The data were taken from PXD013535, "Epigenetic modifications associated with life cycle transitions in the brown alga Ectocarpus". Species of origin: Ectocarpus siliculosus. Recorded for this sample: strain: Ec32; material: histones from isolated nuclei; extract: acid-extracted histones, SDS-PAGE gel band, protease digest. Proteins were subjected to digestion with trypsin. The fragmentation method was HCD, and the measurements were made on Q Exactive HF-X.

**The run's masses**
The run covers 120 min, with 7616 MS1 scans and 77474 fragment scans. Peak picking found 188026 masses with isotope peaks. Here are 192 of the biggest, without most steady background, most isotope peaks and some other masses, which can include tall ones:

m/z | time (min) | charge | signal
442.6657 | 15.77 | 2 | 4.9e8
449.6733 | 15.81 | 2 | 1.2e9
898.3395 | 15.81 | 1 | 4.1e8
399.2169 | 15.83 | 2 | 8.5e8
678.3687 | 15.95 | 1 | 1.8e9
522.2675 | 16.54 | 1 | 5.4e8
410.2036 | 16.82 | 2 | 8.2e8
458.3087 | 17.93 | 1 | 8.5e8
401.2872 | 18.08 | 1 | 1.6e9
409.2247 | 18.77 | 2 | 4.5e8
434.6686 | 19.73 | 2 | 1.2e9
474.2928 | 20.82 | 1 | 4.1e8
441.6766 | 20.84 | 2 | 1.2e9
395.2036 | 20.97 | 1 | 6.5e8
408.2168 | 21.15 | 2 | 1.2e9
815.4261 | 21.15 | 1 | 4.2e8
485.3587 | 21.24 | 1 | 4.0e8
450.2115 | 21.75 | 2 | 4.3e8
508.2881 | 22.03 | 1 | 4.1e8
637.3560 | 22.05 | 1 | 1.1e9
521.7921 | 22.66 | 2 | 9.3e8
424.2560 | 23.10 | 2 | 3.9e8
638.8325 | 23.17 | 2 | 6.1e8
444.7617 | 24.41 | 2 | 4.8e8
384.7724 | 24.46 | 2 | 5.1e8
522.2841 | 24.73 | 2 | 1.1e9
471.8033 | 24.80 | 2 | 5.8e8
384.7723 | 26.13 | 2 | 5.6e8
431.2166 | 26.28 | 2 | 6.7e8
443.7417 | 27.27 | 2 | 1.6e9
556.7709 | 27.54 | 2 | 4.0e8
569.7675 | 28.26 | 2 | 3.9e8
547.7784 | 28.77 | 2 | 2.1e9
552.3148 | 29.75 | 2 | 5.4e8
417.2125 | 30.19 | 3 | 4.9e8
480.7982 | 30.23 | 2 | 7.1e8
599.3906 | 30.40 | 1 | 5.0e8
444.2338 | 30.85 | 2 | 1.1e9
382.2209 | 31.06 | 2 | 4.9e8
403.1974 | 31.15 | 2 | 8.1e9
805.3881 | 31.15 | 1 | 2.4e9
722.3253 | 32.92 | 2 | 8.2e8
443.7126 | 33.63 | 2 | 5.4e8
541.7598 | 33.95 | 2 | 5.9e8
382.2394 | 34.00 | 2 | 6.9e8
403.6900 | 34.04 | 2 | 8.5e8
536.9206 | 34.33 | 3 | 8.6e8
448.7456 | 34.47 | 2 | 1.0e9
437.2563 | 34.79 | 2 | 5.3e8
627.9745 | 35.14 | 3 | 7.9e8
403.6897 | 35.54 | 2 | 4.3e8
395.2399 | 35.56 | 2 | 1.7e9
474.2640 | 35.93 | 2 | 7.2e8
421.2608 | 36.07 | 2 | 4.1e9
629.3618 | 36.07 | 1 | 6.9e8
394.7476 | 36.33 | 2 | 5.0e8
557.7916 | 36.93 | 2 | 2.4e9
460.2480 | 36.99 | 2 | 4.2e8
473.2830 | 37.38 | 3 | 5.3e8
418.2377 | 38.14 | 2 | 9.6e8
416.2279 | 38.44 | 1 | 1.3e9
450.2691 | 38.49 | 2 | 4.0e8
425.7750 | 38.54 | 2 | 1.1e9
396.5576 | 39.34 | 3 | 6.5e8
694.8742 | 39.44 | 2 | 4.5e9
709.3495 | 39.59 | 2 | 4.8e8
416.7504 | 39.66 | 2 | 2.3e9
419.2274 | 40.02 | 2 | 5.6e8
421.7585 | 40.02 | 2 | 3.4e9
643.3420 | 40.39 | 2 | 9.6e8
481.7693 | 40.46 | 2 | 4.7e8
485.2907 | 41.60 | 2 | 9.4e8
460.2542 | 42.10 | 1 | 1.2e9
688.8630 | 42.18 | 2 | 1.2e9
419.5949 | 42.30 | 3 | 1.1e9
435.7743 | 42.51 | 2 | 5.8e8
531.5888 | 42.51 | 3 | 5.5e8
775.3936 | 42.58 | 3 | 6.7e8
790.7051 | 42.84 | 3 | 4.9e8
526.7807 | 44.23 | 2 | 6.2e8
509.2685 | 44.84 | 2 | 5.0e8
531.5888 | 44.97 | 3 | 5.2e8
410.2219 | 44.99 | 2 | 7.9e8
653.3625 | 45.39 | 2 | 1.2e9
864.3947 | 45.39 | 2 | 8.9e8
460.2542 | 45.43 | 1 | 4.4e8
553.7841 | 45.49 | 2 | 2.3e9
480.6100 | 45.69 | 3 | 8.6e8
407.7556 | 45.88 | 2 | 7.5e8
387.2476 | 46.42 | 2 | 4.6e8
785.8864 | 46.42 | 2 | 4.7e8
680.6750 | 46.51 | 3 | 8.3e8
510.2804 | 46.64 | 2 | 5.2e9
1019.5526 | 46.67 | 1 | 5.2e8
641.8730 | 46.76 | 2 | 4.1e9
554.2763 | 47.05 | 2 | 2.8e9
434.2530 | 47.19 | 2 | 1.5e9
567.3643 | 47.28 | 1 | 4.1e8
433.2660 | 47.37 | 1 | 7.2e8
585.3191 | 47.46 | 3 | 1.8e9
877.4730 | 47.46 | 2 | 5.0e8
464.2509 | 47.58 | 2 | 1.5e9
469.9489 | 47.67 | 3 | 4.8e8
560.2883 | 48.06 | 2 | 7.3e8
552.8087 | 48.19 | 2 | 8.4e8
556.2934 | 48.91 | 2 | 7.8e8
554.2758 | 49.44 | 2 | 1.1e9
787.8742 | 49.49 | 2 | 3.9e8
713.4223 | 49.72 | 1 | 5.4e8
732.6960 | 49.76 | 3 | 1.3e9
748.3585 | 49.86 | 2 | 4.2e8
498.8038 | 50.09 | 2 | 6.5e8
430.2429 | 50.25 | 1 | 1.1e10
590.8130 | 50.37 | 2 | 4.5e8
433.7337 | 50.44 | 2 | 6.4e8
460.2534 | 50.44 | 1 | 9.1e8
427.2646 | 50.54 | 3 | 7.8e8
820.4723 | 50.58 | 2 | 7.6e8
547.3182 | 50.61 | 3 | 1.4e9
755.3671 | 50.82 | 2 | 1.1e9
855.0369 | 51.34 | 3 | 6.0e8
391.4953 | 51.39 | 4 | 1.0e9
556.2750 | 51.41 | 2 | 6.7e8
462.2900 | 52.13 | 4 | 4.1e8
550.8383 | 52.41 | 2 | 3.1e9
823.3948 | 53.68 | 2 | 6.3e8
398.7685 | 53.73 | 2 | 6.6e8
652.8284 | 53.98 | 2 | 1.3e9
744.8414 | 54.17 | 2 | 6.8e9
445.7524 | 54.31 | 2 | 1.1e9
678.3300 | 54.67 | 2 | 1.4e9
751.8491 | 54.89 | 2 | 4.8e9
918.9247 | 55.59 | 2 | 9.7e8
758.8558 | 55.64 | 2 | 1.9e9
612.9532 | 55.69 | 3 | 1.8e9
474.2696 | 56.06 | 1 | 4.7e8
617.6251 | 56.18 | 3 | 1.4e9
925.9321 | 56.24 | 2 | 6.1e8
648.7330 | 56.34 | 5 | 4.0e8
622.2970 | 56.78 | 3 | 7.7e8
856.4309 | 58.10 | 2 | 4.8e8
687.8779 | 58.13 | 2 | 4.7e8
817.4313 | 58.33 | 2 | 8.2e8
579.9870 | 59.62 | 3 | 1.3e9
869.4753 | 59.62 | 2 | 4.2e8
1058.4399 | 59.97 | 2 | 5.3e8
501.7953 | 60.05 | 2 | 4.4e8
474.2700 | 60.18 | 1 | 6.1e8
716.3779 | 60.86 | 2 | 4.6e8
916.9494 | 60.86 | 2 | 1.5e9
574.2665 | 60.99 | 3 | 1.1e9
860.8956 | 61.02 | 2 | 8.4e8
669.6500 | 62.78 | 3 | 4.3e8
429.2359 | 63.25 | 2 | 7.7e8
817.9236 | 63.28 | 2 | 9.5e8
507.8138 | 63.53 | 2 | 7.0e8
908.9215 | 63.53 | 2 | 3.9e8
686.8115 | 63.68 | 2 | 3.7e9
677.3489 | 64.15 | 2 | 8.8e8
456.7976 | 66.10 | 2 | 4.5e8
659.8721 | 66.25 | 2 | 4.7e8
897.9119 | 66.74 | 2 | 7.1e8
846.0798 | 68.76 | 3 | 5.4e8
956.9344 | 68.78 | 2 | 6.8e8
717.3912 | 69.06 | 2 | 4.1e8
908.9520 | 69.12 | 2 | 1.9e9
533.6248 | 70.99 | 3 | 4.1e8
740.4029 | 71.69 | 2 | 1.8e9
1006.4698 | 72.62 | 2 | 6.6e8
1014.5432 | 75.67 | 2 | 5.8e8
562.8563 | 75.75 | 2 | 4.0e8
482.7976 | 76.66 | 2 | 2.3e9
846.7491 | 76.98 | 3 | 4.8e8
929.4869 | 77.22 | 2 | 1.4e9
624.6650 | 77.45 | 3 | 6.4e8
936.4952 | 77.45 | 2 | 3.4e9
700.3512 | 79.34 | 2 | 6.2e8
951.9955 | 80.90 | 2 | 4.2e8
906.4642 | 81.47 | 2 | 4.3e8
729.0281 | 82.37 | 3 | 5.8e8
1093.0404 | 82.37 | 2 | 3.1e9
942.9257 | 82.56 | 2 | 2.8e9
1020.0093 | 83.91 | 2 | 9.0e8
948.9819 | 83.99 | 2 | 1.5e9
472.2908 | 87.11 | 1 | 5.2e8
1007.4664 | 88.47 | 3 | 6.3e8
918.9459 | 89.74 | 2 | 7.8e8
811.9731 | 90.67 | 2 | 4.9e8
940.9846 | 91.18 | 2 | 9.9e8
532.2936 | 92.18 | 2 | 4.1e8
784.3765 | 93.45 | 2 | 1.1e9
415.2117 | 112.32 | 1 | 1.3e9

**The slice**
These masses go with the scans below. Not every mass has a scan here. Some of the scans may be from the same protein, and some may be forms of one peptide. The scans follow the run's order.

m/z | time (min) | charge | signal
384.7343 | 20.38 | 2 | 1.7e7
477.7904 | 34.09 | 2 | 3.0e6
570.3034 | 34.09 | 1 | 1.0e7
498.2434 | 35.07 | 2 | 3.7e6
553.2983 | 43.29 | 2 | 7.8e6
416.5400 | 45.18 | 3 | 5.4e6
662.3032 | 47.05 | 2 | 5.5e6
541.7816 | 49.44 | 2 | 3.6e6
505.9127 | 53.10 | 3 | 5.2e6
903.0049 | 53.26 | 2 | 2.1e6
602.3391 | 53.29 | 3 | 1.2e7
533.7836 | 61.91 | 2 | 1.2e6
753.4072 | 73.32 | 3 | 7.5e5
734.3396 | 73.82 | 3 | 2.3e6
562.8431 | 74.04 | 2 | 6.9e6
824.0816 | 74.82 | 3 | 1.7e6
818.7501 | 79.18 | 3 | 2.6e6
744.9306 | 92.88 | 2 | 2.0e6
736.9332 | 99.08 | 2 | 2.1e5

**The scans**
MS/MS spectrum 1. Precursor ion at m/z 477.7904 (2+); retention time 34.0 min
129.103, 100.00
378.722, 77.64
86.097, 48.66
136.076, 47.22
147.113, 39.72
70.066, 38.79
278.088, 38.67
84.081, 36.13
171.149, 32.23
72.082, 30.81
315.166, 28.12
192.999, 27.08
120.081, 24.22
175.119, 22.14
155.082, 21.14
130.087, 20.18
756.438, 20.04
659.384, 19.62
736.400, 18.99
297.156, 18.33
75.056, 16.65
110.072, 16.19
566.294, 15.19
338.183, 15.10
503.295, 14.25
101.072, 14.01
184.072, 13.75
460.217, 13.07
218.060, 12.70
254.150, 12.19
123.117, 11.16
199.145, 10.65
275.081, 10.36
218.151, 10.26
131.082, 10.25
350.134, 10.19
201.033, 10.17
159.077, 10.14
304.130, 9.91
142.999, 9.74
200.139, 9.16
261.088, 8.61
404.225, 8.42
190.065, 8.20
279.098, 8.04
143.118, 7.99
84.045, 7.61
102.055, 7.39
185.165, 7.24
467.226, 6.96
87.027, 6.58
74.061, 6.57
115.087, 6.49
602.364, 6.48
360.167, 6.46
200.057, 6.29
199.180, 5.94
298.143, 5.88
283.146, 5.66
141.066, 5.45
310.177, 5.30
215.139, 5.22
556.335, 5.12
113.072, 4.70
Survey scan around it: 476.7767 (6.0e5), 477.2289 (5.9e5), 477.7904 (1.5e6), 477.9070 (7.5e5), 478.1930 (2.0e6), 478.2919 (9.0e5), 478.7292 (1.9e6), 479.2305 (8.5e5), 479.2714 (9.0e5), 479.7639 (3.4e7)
Interpreted peaks: 70.066 = imm(P), 72.082 = imm(V), 74.061 = imm(T), 84.045 = imm(Q-NH3), 101.072 = imm(Q), 171.149 = a2, 175.119 = y1, 199.145 = b2, 254.150 = int. VPG, 378.722 = y7++, 404.225 = y3, 503.295 = y4, 602.364 = y5, 659.384 = y6, 756.438 = y7
Proposed sequence: VVPGVVTQR
Conf.: high, 99%
Source protein: Rieske (2Fe-2S) region (Esi_0298_0013, D7FVR5)

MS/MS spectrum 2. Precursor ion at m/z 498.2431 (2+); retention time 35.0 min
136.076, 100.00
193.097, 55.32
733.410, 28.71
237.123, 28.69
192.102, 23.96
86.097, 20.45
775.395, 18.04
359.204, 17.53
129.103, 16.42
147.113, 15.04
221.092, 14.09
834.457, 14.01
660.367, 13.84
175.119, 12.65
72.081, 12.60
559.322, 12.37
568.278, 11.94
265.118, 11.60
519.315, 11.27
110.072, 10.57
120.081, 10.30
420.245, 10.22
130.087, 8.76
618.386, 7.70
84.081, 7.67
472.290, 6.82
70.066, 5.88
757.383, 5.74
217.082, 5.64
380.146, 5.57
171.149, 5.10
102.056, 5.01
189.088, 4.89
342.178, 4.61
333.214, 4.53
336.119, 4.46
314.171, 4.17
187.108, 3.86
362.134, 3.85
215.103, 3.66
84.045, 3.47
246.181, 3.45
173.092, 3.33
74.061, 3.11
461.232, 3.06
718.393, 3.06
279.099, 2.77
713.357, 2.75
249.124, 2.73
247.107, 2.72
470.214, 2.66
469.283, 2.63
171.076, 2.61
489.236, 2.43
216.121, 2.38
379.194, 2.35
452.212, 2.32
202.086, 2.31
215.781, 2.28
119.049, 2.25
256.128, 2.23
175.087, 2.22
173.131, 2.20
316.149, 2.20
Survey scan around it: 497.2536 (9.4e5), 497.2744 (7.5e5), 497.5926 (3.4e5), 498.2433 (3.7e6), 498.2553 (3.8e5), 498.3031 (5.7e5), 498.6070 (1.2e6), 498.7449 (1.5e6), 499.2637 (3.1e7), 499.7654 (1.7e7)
Interpreted peaks: 70.066 = imm(P), 74.061 = imm(T), 86.097 = imm(L/I), 136.076 = imm(Y), 171.076 = int. TS-H2O, 175.119 = y1, 189.088 = int. TS, 193.097 = a2, 217.082 = int. DT, 221.092 = b2, 279.099 = int. YD, 336.119 = b3, 342.178 = y3-NH3, 359.204 = y3, 362.134 = int. YDT-H2O, 379.194 = y7-H2O++, 380.146 = int. YDT, 472.290 = y4, 489.236 = precursor-H2O++, 559.322 = y5, 660.367 = y6, 757.383 = y7-H2O, 775.395 = y7
Proposed sequence: GYDTSLPSR
Conf.: high, 99%
Source protein: Rieske (2Fe-2S) region (Esi_0298_0013, D7FVR5)

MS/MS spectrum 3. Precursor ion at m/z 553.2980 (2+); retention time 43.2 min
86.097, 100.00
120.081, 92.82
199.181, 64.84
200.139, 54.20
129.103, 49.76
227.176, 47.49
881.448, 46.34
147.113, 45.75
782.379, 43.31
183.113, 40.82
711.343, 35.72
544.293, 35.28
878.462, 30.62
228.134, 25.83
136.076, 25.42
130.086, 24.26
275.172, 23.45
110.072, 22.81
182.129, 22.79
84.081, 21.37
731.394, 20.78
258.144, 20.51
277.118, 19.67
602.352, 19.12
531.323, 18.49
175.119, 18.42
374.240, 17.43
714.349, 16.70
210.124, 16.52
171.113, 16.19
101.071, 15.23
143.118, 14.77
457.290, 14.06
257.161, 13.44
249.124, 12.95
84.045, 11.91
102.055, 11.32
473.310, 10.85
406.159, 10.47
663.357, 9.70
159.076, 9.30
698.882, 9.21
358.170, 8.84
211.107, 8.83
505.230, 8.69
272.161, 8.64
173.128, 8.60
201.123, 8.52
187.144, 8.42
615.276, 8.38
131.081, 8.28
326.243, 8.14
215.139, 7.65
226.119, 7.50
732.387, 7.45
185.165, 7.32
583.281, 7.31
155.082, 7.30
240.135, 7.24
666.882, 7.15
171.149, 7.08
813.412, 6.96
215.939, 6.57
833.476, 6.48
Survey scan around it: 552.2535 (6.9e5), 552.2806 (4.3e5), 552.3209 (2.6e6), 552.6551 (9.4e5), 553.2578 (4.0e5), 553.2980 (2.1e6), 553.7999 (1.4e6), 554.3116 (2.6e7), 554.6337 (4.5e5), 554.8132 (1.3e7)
Interpreted peaks: 84.045 = imm(E-H2O), 84.081 = imm(K-NH3), 101.071 = a1, 102.055 = imm(E), 120.081 = imm(F), 129.103 = y1-H2O, 130.086 = y1-NH3, 147.113 = y1, 200.139 = a2, 210.124 = b2-H2O, 211.107 = b2-NH3, 228.134 = b2, 257.161 = y2-H2O, 258.144 = y2-NH3, 275.172 = y2, 374.240 = y3, 406.159 = int. FEE, 473.310 = y4, 505.230 = int. VFEE, 544.293 = precursor-H2O++, 602.352 = y5, 615.276 = b5-H2O, 714.349 = b6-H2O, 731.394 = y6, 813.412 = b7-H2O, 878.462 = y7
Proposed sequence: QVFEEVVQK
Conf.: high, 99%
Source protein: Rab18, RAB family GTPase (Rab18, D7G245)

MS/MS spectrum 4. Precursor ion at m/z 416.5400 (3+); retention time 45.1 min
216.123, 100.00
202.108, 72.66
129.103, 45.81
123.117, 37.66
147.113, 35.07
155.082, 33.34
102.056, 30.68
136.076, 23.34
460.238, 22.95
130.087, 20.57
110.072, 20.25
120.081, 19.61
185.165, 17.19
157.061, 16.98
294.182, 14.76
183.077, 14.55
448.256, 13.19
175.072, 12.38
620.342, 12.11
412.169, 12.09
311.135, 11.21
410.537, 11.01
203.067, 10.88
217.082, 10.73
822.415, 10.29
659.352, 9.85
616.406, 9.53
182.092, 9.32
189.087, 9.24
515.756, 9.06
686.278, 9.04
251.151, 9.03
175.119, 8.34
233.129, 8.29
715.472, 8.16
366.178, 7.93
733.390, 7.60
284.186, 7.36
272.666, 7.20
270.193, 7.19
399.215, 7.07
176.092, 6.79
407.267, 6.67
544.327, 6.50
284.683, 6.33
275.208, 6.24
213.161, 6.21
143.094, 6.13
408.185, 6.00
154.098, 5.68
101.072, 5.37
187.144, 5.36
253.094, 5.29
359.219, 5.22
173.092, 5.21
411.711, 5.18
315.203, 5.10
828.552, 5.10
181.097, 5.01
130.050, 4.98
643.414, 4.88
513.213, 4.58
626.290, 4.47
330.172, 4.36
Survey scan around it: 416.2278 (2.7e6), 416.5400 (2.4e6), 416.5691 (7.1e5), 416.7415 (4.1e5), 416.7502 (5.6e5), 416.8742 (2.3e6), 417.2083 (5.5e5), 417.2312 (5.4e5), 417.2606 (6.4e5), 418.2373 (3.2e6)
Interpreted peaks: 101.072 = a1, 102.056 = imm(E), 110.072 = imm(H), 120.081 = imm(F), 129.103 = y1-H2O, 130.087 = y1-NH3, 136.076 = imm(Y), 147.113 = y1, 182.092 = b2-H2O, 183.077 = b2-NH3, 272.666 = y4++, 294.182 = y2, 311.135 = b3-H2O, 366.178 = int. DHL, 407.267 = y3, 408.185 = b4-H2O, 410.537 = precursor-H2O+++, 411.711 = y6++, 412.169 = b7-H2O++, 460.238 = y7++, 513.213 = int. PYDH, 515.756 = y8-H2O++, 544.327 = y4, 626.290 = int. PYDHL, 659.352 = y5, 686.278 = b6-H2O, 822.415 = y6
Proposed sequence: QAEPYDHLFK
Conf.: high, 99%
Source protein: Rab18, RAB family GTPase (Rab18, D7G245)

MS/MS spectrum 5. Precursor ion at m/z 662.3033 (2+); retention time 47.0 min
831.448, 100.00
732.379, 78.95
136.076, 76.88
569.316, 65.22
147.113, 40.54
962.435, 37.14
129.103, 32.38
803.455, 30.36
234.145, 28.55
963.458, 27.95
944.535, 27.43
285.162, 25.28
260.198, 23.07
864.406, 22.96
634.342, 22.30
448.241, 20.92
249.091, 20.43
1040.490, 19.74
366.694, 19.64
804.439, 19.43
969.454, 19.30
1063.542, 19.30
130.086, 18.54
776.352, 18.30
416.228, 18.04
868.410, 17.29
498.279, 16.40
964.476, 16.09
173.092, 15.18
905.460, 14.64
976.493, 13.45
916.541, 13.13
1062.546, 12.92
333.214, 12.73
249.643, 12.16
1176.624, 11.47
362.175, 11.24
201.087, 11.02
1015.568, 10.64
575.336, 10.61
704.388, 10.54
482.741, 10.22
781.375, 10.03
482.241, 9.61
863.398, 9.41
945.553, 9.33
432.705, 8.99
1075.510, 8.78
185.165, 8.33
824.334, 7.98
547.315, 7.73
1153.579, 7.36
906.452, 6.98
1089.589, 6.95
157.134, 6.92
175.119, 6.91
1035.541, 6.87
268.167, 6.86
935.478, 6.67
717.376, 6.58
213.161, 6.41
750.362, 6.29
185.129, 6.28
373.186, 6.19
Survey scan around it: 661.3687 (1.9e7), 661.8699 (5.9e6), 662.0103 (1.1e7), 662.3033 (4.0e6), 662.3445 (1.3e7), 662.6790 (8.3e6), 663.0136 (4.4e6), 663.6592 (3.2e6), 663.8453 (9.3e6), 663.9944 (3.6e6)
Interpreted peaks: 175.119 = y1, 249.091 = b2, 362.175 = b3, 776.352 = y7, 962.435 = y8, 1075.510 = y9
Proposed sequence: M[Oxidation]TIWDTAGQER
Conf.: fairly high, 90%
Source protein: Rab18, RAB family GTPase (Rab18, D7G245)
Probable second peptide in the scan: RVNQAYVIATSM[Oxidation]SVDVSK [z=3] - 147.113 = y1, 234.145 = y2, 333.214 = y3, 448.241 = y4, 498.279 = b4, 569.316 = b5, 634.342 = y6, 732.379 = b6, 781.375 = y7, 831.448 = b7, 868.410 = y8, 944.535 = b8, 969.454 = y9, 1015.568 = b9, 1040.490 = y10, 1153.579 = y11

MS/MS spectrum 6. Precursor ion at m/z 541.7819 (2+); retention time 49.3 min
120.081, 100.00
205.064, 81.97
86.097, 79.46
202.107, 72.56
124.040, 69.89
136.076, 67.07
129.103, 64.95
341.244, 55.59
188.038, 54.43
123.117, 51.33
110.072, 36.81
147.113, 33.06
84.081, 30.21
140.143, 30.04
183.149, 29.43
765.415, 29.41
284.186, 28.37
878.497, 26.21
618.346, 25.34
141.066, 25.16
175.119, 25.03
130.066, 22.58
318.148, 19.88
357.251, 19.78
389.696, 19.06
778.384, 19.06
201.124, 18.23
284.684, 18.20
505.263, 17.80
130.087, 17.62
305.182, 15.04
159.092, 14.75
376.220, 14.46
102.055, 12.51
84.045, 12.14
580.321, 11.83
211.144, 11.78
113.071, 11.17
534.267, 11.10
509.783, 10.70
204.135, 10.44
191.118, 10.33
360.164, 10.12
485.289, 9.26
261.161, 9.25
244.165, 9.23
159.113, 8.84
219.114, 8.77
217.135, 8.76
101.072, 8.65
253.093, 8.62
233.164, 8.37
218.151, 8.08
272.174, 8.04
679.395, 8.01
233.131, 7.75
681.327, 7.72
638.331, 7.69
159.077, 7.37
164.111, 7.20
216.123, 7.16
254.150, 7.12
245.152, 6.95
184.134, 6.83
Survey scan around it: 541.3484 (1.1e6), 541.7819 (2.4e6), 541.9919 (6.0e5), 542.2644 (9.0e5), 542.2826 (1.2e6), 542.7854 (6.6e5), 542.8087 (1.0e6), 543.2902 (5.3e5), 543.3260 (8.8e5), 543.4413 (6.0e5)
Interpreted peaks: 84.045 = imm(E-H2O), 84.081 = imm(K-NH3), 86.097 = imm(L/I), 102.055 = imm(E), 120.081 = imm(F), 129.103 = y1-H2O, 130.087 = y1-NH3, 141.066 = b2-CH4SO, 147.113 = y1, 201.124 = y2-NH3, 205.064 = b2, 218.151 = y2, 254.150 = b3-CH4SO, 305.182 = y3, 318.148 = b3, 376.220 = y4, 505.263 = y5, 509.783 = precursor-CH4SO++, 618.346 = y6, 765.415 = y7, 778.384 = b7, 878.497 = y8
Proposed sequence: GM[Oxidation]LFLEASAK
Conf.: high, 99%
Source protein: Rab18, RAB family GTPase (Rab18, D7G245)

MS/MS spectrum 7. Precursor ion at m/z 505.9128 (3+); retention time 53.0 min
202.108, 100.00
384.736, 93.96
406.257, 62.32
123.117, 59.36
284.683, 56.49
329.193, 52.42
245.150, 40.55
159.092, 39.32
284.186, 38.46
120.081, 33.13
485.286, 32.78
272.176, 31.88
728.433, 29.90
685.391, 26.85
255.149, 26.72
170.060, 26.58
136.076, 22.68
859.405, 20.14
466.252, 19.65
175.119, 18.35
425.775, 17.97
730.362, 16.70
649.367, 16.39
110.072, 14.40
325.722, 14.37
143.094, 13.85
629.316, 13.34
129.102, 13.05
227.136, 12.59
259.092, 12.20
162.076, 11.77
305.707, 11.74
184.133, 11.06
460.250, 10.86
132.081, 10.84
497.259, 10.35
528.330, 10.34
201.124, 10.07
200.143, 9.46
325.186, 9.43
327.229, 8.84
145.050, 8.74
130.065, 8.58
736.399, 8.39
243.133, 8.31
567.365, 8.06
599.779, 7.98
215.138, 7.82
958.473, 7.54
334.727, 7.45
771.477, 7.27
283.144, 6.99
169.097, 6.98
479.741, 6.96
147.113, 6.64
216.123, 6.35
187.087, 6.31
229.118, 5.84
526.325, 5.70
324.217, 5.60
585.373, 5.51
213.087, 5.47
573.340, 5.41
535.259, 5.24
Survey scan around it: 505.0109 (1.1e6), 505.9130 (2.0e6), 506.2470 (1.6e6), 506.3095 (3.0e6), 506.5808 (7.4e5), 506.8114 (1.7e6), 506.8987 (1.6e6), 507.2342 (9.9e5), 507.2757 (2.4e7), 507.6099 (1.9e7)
Interpreted peaks: 110.072 = imm(H), 136.076 = imm(Y), 159.092 = imm(W), 175.119 = y1, 272.176 = a2, 329.193 = y3, 466.252 = y4, 479.741 = y8++, 535.259 = y9-H2O++, 599.779 = y10-H2O++, 629.316 = y5, 730.362 = y6, 859.405 = y7, 958.473 = y8
Proposed sequence: WLEEVETYHPGR
Conf.: high, 99%
Source protein: Rab18, RAB family GTPase (Rab18, D7G245)

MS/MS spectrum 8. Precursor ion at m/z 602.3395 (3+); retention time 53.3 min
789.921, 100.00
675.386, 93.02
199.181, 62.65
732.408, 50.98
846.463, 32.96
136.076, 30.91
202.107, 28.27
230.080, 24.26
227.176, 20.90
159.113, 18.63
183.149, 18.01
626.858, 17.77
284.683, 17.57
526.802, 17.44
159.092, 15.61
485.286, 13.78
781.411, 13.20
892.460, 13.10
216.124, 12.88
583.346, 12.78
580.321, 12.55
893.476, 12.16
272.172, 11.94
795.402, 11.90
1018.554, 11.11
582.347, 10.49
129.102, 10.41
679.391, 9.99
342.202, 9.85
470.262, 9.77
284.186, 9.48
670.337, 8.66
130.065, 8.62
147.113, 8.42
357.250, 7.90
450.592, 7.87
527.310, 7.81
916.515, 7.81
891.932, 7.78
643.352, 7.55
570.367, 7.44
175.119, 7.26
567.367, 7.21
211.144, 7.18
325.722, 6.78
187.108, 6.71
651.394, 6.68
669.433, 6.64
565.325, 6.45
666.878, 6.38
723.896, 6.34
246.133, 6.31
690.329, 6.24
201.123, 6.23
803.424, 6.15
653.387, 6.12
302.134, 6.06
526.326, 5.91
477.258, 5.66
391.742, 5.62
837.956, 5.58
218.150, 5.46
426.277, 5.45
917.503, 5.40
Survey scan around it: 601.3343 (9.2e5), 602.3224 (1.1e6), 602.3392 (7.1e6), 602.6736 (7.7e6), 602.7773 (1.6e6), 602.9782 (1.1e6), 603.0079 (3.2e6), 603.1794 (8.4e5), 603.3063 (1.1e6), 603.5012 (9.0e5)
Interpreted peaks: 175.119 = y1, 199.181 = a2, 201.123 = int. SL, 227.176 = b2, 272.172 = y2, 342.202 = b3, 470.262 = y9++, 526.802 = y10++, 565.325 = y5-NH3, 582.347 = y5, 583.346 = y11++, 626.858 = y12++, 653.387 = y6, 666.878 = y13-NH3++, 675.386 = y13++, 723.896 = y14-NH3++, 732.408 = y14++, 781.411 = y15-NH3++, 789.921 = y15++, 837.956 = y16-NH3++, 846.463 = y16++
Proposed sequence: ILDNPSLLANTAPGRPR
Conf.: high, 99%
Source protein: Rab18, RAB family GTPase (Rab18, D7G245)

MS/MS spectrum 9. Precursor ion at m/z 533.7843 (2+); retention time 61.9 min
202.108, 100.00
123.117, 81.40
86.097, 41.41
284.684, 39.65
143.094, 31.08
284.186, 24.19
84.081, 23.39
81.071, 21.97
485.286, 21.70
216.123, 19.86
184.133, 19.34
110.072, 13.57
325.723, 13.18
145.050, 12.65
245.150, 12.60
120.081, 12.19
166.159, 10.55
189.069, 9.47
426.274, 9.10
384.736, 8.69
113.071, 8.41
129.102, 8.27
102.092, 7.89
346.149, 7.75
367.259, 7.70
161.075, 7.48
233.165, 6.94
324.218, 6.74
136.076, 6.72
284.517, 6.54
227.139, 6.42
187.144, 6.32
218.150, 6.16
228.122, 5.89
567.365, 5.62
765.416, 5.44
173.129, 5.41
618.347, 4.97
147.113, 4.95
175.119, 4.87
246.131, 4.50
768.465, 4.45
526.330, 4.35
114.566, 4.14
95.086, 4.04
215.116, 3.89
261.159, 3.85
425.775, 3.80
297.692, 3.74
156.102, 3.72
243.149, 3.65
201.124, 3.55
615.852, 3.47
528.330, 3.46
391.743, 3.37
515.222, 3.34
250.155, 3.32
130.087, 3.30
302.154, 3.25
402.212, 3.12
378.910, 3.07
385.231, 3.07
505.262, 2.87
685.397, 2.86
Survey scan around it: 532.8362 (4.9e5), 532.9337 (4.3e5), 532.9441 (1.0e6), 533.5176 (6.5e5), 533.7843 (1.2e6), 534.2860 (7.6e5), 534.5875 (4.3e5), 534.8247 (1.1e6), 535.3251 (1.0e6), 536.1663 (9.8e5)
Against scan 6, the neutral mass is about 16.00 Da lighter. The peaks in common include scan 6's y1, y2, y5, y6 and y7. Moved by the same mass: that scan's b2 to 189.069, b3 to 302.154.
Interpreted peaks: 84.081 = imm(K-NH3), 86.097 = imm(L/I), 120.081 = imm(F), 129.102 = y1-H2O, 130.087 = y1-NH3, 147.113 = y1, 161.075 = a2, 189.069 = b2, 201.124 = y2-NH3, 218.150 = y2, 302.154 = b3, 505.262 = y5, 618.347 = y6, 765.416 = y7
Proposed sequence: GMLFLEASAK
Conf.: fairly high, 90%
Source protein: Rab18, RAB family GTPase (Rab18, D7G245)

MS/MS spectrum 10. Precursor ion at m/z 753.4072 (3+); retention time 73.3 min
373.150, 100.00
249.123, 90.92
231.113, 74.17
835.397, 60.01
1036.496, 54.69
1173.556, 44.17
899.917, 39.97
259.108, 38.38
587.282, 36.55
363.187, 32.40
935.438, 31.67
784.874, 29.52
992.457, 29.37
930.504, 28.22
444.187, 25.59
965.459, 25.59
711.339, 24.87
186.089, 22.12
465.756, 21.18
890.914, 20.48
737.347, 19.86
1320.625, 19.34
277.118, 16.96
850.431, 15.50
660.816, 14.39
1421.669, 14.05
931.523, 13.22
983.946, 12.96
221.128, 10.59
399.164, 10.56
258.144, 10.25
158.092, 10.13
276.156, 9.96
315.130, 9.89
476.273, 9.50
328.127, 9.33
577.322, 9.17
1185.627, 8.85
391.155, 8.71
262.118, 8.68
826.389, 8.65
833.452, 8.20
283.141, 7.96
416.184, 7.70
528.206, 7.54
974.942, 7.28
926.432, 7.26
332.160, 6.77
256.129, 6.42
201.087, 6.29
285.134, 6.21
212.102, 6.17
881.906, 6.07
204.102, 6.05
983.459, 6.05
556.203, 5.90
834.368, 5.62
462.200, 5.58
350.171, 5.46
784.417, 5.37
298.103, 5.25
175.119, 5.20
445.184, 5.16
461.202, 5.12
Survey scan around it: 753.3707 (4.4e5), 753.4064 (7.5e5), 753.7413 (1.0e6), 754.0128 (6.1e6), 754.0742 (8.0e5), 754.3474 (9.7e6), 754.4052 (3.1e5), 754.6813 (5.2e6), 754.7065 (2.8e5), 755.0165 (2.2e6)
Interpreted peaks: 212.102 = b3-H2O, 283.141 = b4-H2O, 465.756 = y9++, 784.417 = b9-H2O, 833.452 = y8, 930.504 = y9, 1185.627 = y12
Proposed sequence: AASAISTSILASPGTPPSNFVAAK
Conf.: low, 60%
Source protein: Rieske (2Fe-2S) region (Esi_0298_0013, D7FVR5), if the peptide is right
Probable second peptide in the scan: EFNAETFTFHADIC[Carbamidomethyl]TLSEK [z=3] - 276.156 = y2, 277.118 = b2, 363.187 = y3, 462.200 = b4, 476.273 = y4, 577.322 = y5, 737.347 = y6, 850.431 = y7, 965.459 = y8, 1036.496 = y9, 1173.556 = y10, 1320.625 = y11, 1421.669 = y12

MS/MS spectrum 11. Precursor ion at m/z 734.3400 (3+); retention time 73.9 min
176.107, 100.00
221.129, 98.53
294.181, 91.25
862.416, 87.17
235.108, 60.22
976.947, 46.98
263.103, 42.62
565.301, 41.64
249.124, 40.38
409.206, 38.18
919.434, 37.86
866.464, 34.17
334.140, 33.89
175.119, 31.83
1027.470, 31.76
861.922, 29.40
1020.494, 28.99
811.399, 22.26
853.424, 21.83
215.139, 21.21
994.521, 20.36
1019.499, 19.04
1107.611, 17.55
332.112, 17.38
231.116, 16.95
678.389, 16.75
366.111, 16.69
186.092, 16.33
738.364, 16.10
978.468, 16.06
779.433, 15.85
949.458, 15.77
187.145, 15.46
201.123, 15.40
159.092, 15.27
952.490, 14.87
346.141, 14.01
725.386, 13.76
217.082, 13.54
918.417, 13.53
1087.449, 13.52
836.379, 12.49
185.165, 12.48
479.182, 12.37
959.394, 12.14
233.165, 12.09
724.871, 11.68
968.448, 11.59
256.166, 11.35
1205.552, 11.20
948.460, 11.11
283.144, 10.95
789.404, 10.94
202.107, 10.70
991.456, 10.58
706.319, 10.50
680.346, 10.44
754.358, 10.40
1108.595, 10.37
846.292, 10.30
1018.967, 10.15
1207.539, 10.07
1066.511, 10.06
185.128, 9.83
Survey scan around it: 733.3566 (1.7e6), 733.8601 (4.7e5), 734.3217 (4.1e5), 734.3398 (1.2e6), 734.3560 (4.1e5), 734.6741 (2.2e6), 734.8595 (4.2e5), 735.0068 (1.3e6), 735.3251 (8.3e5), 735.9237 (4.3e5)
Interpreted peaks: 187.145 = int. TI-CO, 215.139 = int. TI, 217.082 = int. TD, 221.129 = a2, 231.116 = b2-H2O, 235.108 = int. FD-CO, 249.124 = b2, 263.103 = int. FD, 294.181 = y2, 346.141 = b3-H2O, 409.206 = y3, 479.182 = b4, 565.301 = y5, 678.389 = y6, 680.346 = y12++, 779.433 = y7, 811.399 = y14++, 861.922 = y15++, 866.464 = y8, 919.434 = y16++, 968.448 = y17-NH3++, 976.947 = y17++, 994.521 = y9, 1027.470 = y18++, 1107.611 = y10
Proposed sequence: FTDDTFDDHLQSTIGVDFK
Conf.: high, 99%
Source protein: Rab18, RAB family GTPase (Rab18, D7G245)

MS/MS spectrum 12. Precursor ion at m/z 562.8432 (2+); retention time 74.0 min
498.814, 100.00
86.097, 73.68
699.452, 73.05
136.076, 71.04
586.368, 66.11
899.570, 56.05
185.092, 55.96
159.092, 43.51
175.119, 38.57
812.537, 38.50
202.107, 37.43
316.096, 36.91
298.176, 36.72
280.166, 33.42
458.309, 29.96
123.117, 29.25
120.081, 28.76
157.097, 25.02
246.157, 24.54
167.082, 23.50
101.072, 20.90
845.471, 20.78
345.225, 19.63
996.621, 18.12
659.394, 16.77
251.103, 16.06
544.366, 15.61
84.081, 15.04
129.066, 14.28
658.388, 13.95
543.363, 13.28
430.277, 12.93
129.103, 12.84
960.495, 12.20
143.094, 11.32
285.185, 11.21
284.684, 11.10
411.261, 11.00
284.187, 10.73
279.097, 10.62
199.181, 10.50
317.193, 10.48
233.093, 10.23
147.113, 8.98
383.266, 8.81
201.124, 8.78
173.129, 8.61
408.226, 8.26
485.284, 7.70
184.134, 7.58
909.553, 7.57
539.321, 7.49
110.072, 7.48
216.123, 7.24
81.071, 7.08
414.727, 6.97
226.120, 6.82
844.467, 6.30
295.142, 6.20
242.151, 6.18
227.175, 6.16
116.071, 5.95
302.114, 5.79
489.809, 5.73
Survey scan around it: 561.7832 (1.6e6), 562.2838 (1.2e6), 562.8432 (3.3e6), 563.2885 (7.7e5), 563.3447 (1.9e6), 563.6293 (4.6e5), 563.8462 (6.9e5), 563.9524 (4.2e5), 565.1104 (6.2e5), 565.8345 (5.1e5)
Interpreted peaks: 86.097 = imm(L/I), 101.072 = a2, 129.066 = b2, 157.097 = int. PS-CO, 167.082 = int. PS-H2O, 173.129 = int. SL-CO, 175.119 = y1, 185.092 = int. PS, 199.181 = int. LL-CO, 201.124 = int. SL, 226.120 = b3, 227.175 = int. LL, 242.151 = int. LQ, 246.157 = y2, 280.166 = int. PSL-H2O, 295.142 = b4-H2O, 298.176 = int. PSL, 345.225 = y3, 408.226 = b5-H2O, 411.261 = int. PSLL, 458.309 = y4, 489.809 = y9-H2O++, 498.814 = y9++, 539.321 = b6, 586.368 = y5, 699.452 = y6, 812.537 = y7, 899.570 = y8, 996.621 = y9
Proposed sequence: GAPSLLQLVAR
Conf.: high, 99%
Source protein: Rieske (2Fe-2S) region (Esi_0298_0013, D7FVR5)
Probable second peptide in the scan: YDWDLLAAR [z=2] - 279.097 = b2, 317.193 = y3, 430.277 = y4, 543.363 = y5, 658.388 = y6, 844.467 = y7

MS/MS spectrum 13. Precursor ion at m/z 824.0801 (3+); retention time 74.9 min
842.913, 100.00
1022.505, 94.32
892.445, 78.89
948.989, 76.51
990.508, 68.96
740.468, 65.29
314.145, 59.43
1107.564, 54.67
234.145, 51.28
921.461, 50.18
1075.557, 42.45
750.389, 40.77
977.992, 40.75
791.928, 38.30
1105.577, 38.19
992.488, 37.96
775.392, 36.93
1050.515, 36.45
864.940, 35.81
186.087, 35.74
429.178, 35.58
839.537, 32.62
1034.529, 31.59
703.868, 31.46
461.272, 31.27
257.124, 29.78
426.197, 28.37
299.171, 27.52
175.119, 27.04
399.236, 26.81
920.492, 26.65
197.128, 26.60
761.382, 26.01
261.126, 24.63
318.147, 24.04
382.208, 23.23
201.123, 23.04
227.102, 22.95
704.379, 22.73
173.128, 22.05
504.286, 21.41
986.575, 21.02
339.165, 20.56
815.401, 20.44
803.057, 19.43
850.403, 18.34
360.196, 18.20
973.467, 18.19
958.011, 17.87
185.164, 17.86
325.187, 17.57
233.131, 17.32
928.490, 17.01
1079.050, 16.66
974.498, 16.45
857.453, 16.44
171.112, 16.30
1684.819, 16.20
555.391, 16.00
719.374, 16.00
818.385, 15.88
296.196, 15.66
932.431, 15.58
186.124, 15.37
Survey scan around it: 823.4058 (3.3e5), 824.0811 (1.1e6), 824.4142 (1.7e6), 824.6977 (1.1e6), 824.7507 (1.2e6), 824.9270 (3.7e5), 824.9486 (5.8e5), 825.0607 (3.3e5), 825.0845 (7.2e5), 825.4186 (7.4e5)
Interpreted peaks: 234.145 = y2, 257.124 = b3, 299.171 = int. QGI, 314.145 = b4, 318.147 = int. GIM[Oxidation], 360.196 = int. M[Oxidation]LV, 461.272 = y4, 703.868 = y12++, 750.389 = b14-H2O++, 761.382 = y13++, 815.401 = b15-NH3++, 842.913 = y14++, 892.445 = y15++, 948.989 = y16++, 990.508 = y17-CH4SO++, 1022.505 = y17++, 1050.515 = y9, 1075.557 = y19-CH4SO++, 1079.050 = y18++, 1107.564 = y19++, 1684.819 = y14
Proposed sequence: GAQGIM[Oxidation]LVYDVTRPETFDNLSK
Conf.: high, 99%
Source protein: Rab18, RAB family GTPase (Rab18, D7G245)
Probable second peptide in the scan: TVDAGVLAAMTNPM[Oxidation]LK [z=2] - 201.123 = b2, 504.286 = y4, 719.374 = y6, 992.488 = y9, 1105.577 = y10

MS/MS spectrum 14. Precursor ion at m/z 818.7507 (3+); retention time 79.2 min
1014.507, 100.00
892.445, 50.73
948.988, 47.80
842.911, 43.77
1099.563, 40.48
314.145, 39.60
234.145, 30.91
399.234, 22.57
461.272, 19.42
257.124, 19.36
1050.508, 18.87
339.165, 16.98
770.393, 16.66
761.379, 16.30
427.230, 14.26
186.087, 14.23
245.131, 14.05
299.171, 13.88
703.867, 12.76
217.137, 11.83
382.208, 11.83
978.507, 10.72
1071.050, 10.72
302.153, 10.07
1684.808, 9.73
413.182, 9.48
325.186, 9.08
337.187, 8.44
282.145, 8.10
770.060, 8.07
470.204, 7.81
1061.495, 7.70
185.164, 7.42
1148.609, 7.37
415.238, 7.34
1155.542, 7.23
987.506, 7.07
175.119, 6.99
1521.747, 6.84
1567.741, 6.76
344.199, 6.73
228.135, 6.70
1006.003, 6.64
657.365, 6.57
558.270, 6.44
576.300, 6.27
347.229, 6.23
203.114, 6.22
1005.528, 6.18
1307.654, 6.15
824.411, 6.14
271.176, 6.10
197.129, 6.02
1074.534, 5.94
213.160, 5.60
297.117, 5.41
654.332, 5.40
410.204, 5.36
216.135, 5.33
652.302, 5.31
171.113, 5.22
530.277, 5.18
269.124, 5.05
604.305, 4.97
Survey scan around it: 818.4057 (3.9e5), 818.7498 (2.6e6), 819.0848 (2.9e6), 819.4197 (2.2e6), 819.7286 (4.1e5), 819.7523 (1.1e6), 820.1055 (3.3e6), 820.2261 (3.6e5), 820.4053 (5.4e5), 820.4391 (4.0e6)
Against scan 13, the neutral mass is about 15.99 Da lighter. Recurring here: scan 13's y4, y9, y12++, y13++, y14, y14++, y15++ and y16++. Moved by the same mass, divided by the ion's charge: scan 13's y17++ to 1014.507, y18++ to 1071.050, y19++ to 1099.563.
Interpreted peaks: 171.113 = int. GI, 185.164 = int. LV-CO, 186.087 = int. QG, 213.160 = int. LV, 216.135 = y2-H2O, 217.137 = int. IM-CO, 228.135 = int. NL, 234.145 = y2, 245.131 = int. IM, 257.124 = b3, 297.117 = b4-NH3, 299.171 = int. QGI, 302.153 = int. GIM, 314.145 = b4, 344.199 = int. MLV, 347.229 = y3, 399.234 = a5, 410.204 = b5-NH3, 415.238 = int. GIML, 427.230 = b5, 461.272 = y4, 530.277 = a6, 558.270 = b6, 576.300 = y5, 654.332 = y11++, 703.867 = y12++, 761.379 = y13++, 824.411 = y7, 842.911 = y14++, 892.445 = y15++, 948.988 = y16++, 1006.003 = y17-NH3++, 1014.507 = y17++, 1050.508 = y9, 1071.050 = y18++, 1099.563 = y19++, 1307.654 = y11, 1521.747 = y13, 1684.808 = y14
Proposed sequence: GAQGIMLVYDVTRPETFDNLSK
Conf.: high, 99%
Source protein: Rab18, RAB family GTPase (Rab18, D7G245)

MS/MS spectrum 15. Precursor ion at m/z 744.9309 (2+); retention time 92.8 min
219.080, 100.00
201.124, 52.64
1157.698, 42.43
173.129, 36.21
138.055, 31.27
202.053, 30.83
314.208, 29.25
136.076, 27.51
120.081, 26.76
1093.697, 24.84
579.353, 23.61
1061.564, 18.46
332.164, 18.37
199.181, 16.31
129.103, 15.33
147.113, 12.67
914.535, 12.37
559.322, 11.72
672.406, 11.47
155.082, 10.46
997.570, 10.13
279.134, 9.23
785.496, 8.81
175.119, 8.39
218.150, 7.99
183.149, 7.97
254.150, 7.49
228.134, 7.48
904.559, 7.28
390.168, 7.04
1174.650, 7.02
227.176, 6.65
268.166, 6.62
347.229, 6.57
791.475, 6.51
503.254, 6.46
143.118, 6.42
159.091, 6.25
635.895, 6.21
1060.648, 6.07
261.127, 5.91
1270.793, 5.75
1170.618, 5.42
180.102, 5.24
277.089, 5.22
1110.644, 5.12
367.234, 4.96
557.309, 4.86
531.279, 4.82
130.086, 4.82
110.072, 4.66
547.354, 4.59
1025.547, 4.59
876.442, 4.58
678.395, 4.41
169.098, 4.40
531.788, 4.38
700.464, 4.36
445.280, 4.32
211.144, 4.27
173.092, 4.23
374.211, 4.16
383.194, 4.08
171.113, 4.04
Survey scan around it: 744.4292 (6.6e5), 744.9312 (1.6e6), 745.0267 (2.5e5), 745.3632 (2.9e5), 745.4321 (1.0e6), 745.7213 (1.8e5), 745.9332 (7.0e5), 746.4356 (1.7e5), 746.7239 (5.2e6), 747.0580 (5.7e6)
Interpreted peaks: 129.103 = y1-H2O, 130.086 = y1-NH3, 147.113 = y1, 155.082 = b2-CH4SO, 219.080 = b2, 254.150 = int. PGV, 268.166 = b3-CH4SO, 332.164 = b3, 347.229 = y3, 367.234 = int. LPGV, 374.211 = int. LLM[Oxidation], 547.354 = y11-CH4SO++, 579.353 = y11++, 635.895 = y12++, 791.475 = y7, 904.559 = y8, 1060.648 = y10, 1093.697 = y11-CH4SO, 1157.698 = y11, 1270.793 = y12
Proposed sequence: AM[Oxidation]LPGVLLM[Oxidation]LASLK
Conf.: medium, 80%
Other candidates: TVLIM[Oxidation]ELINNIAK as its M+1 isotope, very low, 20%
The evidence is split between these peptides.
Source protein: Rieske (2Fe-2S) region (Esi_0298_0013, D7FVR5), if the peptide is right

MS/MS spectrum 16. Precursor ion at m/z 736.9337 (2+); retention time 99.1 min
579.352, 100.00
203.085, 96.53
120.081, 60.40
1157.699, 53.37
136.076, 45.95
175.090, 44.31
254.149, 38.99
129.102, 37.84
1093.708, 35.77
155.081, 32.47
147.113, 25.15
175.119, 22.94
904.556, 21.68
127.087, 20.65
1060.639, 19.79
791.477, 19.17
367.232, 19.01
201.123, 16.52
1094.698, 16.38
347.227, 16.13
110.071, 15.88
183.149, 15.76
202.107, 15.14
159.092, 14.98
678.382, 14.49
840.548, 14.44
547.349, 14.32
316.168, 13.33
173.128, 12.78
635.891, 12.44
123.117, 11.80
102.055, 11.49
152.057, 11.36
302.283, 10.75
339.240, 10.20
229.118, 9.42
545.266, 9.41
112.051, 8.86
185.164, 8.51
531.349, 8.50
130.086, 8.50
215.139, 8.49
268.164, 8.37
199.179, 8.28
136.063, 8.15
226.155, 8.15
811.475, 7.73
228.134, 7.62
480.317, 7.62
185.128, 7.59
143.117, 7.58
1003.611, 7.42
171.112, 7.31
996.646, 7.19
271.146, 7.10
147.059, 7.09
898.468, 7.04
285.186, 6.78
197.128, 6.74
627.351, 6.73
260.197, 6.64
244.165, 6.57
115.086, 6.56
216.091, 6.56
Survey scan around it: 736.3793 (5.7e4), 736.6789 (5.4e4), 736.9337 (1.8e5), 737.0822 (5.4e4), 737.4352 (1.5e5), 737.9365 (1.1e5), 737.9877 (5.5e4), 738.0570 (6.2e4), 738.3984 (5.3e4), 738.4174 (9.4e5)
Interpreted peaks: 127.087 = int. PG-CO, 129.102 = y1-H2O, 130.086 = y1-NH3, 147.113 = y1, 155.081 = int. PG, 173.128 = int. SL-CO, 175.090 = a2, 185.128 = int. LA, 201.123 = int. SL, 203.085 = b2, 254.149 = int. PGV, 260.197 = y2, 268.164 = int. LPG, 316.168 = b3, 347.227 = y3, 367.232 = int. LPGV, 480.317 = int. PGVLL, 531.349 = y5, 547.349 = y11-CH4SO++, 579.352 = y11++, 627.351 = int. PGVLLM[Oxidation], 635.891 = y12++, 678.382 = y6, 791.477 = y7, 840.548 = y8-CH4SO, 904.556 = y8, 996.646 = y10-CH4SO, 1003.611 = y9, 1060.639 = y10, 1157.699 = y11
Proposed sequence: AMLPGVLLM[Oxidation]LASLK
Conf.: high, 99%
Source protein: Rieske (2Fe-2S) region (Esi_0298_0013, D7FVR5)

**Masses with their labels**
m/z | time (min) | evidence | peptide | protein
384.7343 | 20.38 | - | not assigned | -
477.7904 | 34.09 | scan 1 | VVPGVVTQR | Rieske (2Fe-2S) region (D7FVR5)
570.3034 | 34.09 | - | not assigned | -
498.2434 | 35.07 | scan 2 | GYDTSLPSR | Rieske (2Fe-2S) region (D7FVR5)
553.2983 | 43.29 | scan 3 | QVFEEVVQK | Rab18
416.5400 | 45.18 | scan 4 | QAEPYDHLFK | Rab18
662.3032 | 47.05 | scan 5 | M[Oxidation]TIWDTAGQER | Rab18
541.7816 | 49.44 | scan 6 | GM[Oxidation]LFLEASAK | Rab18
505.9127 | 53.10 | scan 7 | WLEEVETYHPGR | Rab18
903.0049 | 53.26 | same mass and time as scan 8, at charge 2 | ILDNPSLLANTAPGRPR | Rab18
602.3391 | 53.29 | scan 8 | ILDNPSLLANTAPGRPR | Rab18
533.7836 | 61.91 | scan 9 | GMLFLEASAK | Rab18
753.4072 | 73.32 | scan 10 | AASAISTSILASPGTPPSNFVAAK (uncertain) | Rieske (2Fe-2S) region (D7FVR5), if the peptide is right
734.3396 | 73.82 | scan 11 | FTDDTFDDHLQSTIGVDFK | Rab18
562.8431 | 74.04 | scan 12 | GAPSLLQLVAR | Rieske (2Fe-2S) region (D7FVR5)
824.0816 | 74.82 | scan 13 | GAQGIM[Oxidation]LVYDVTRPETFDNLSK | Rab18
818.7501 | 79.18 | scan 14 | GAQGIMLVYDVTRPETFDNLSK | Rab18
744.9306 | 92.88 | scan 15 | AM[Oxidation]LPGVLLM[Oxidation]LASLK (uncertain) | Rieske (2Fe-2S) region (D7FVR5), if the peptide is right
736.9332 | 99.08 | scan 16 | AMLPGVLLM[Oxidation]LASLK | Rieske (2Fe-2S) region (D7FVR5)

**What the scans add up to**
- Scans 1, 2, 12 and 16: 4 peptides of Rieske (2Fe-2S) region (Esi_0298_0013, D7FVR5). These scans cover residues 146-154, 283-293, 377-385 and 459-472 of its 495 residues. Scans 10 and 15 may belong here too.
- Scans 3, 4, 5, 6, 7, 8, 9, 11, 13 and 14: 8 peptides of Rab18, RAB family GTPase (Rab18, D7G245). These scans cover residues 5-14, 32-50, 63-73, 84-117, 149-158 and 165-190 of its 210 residues.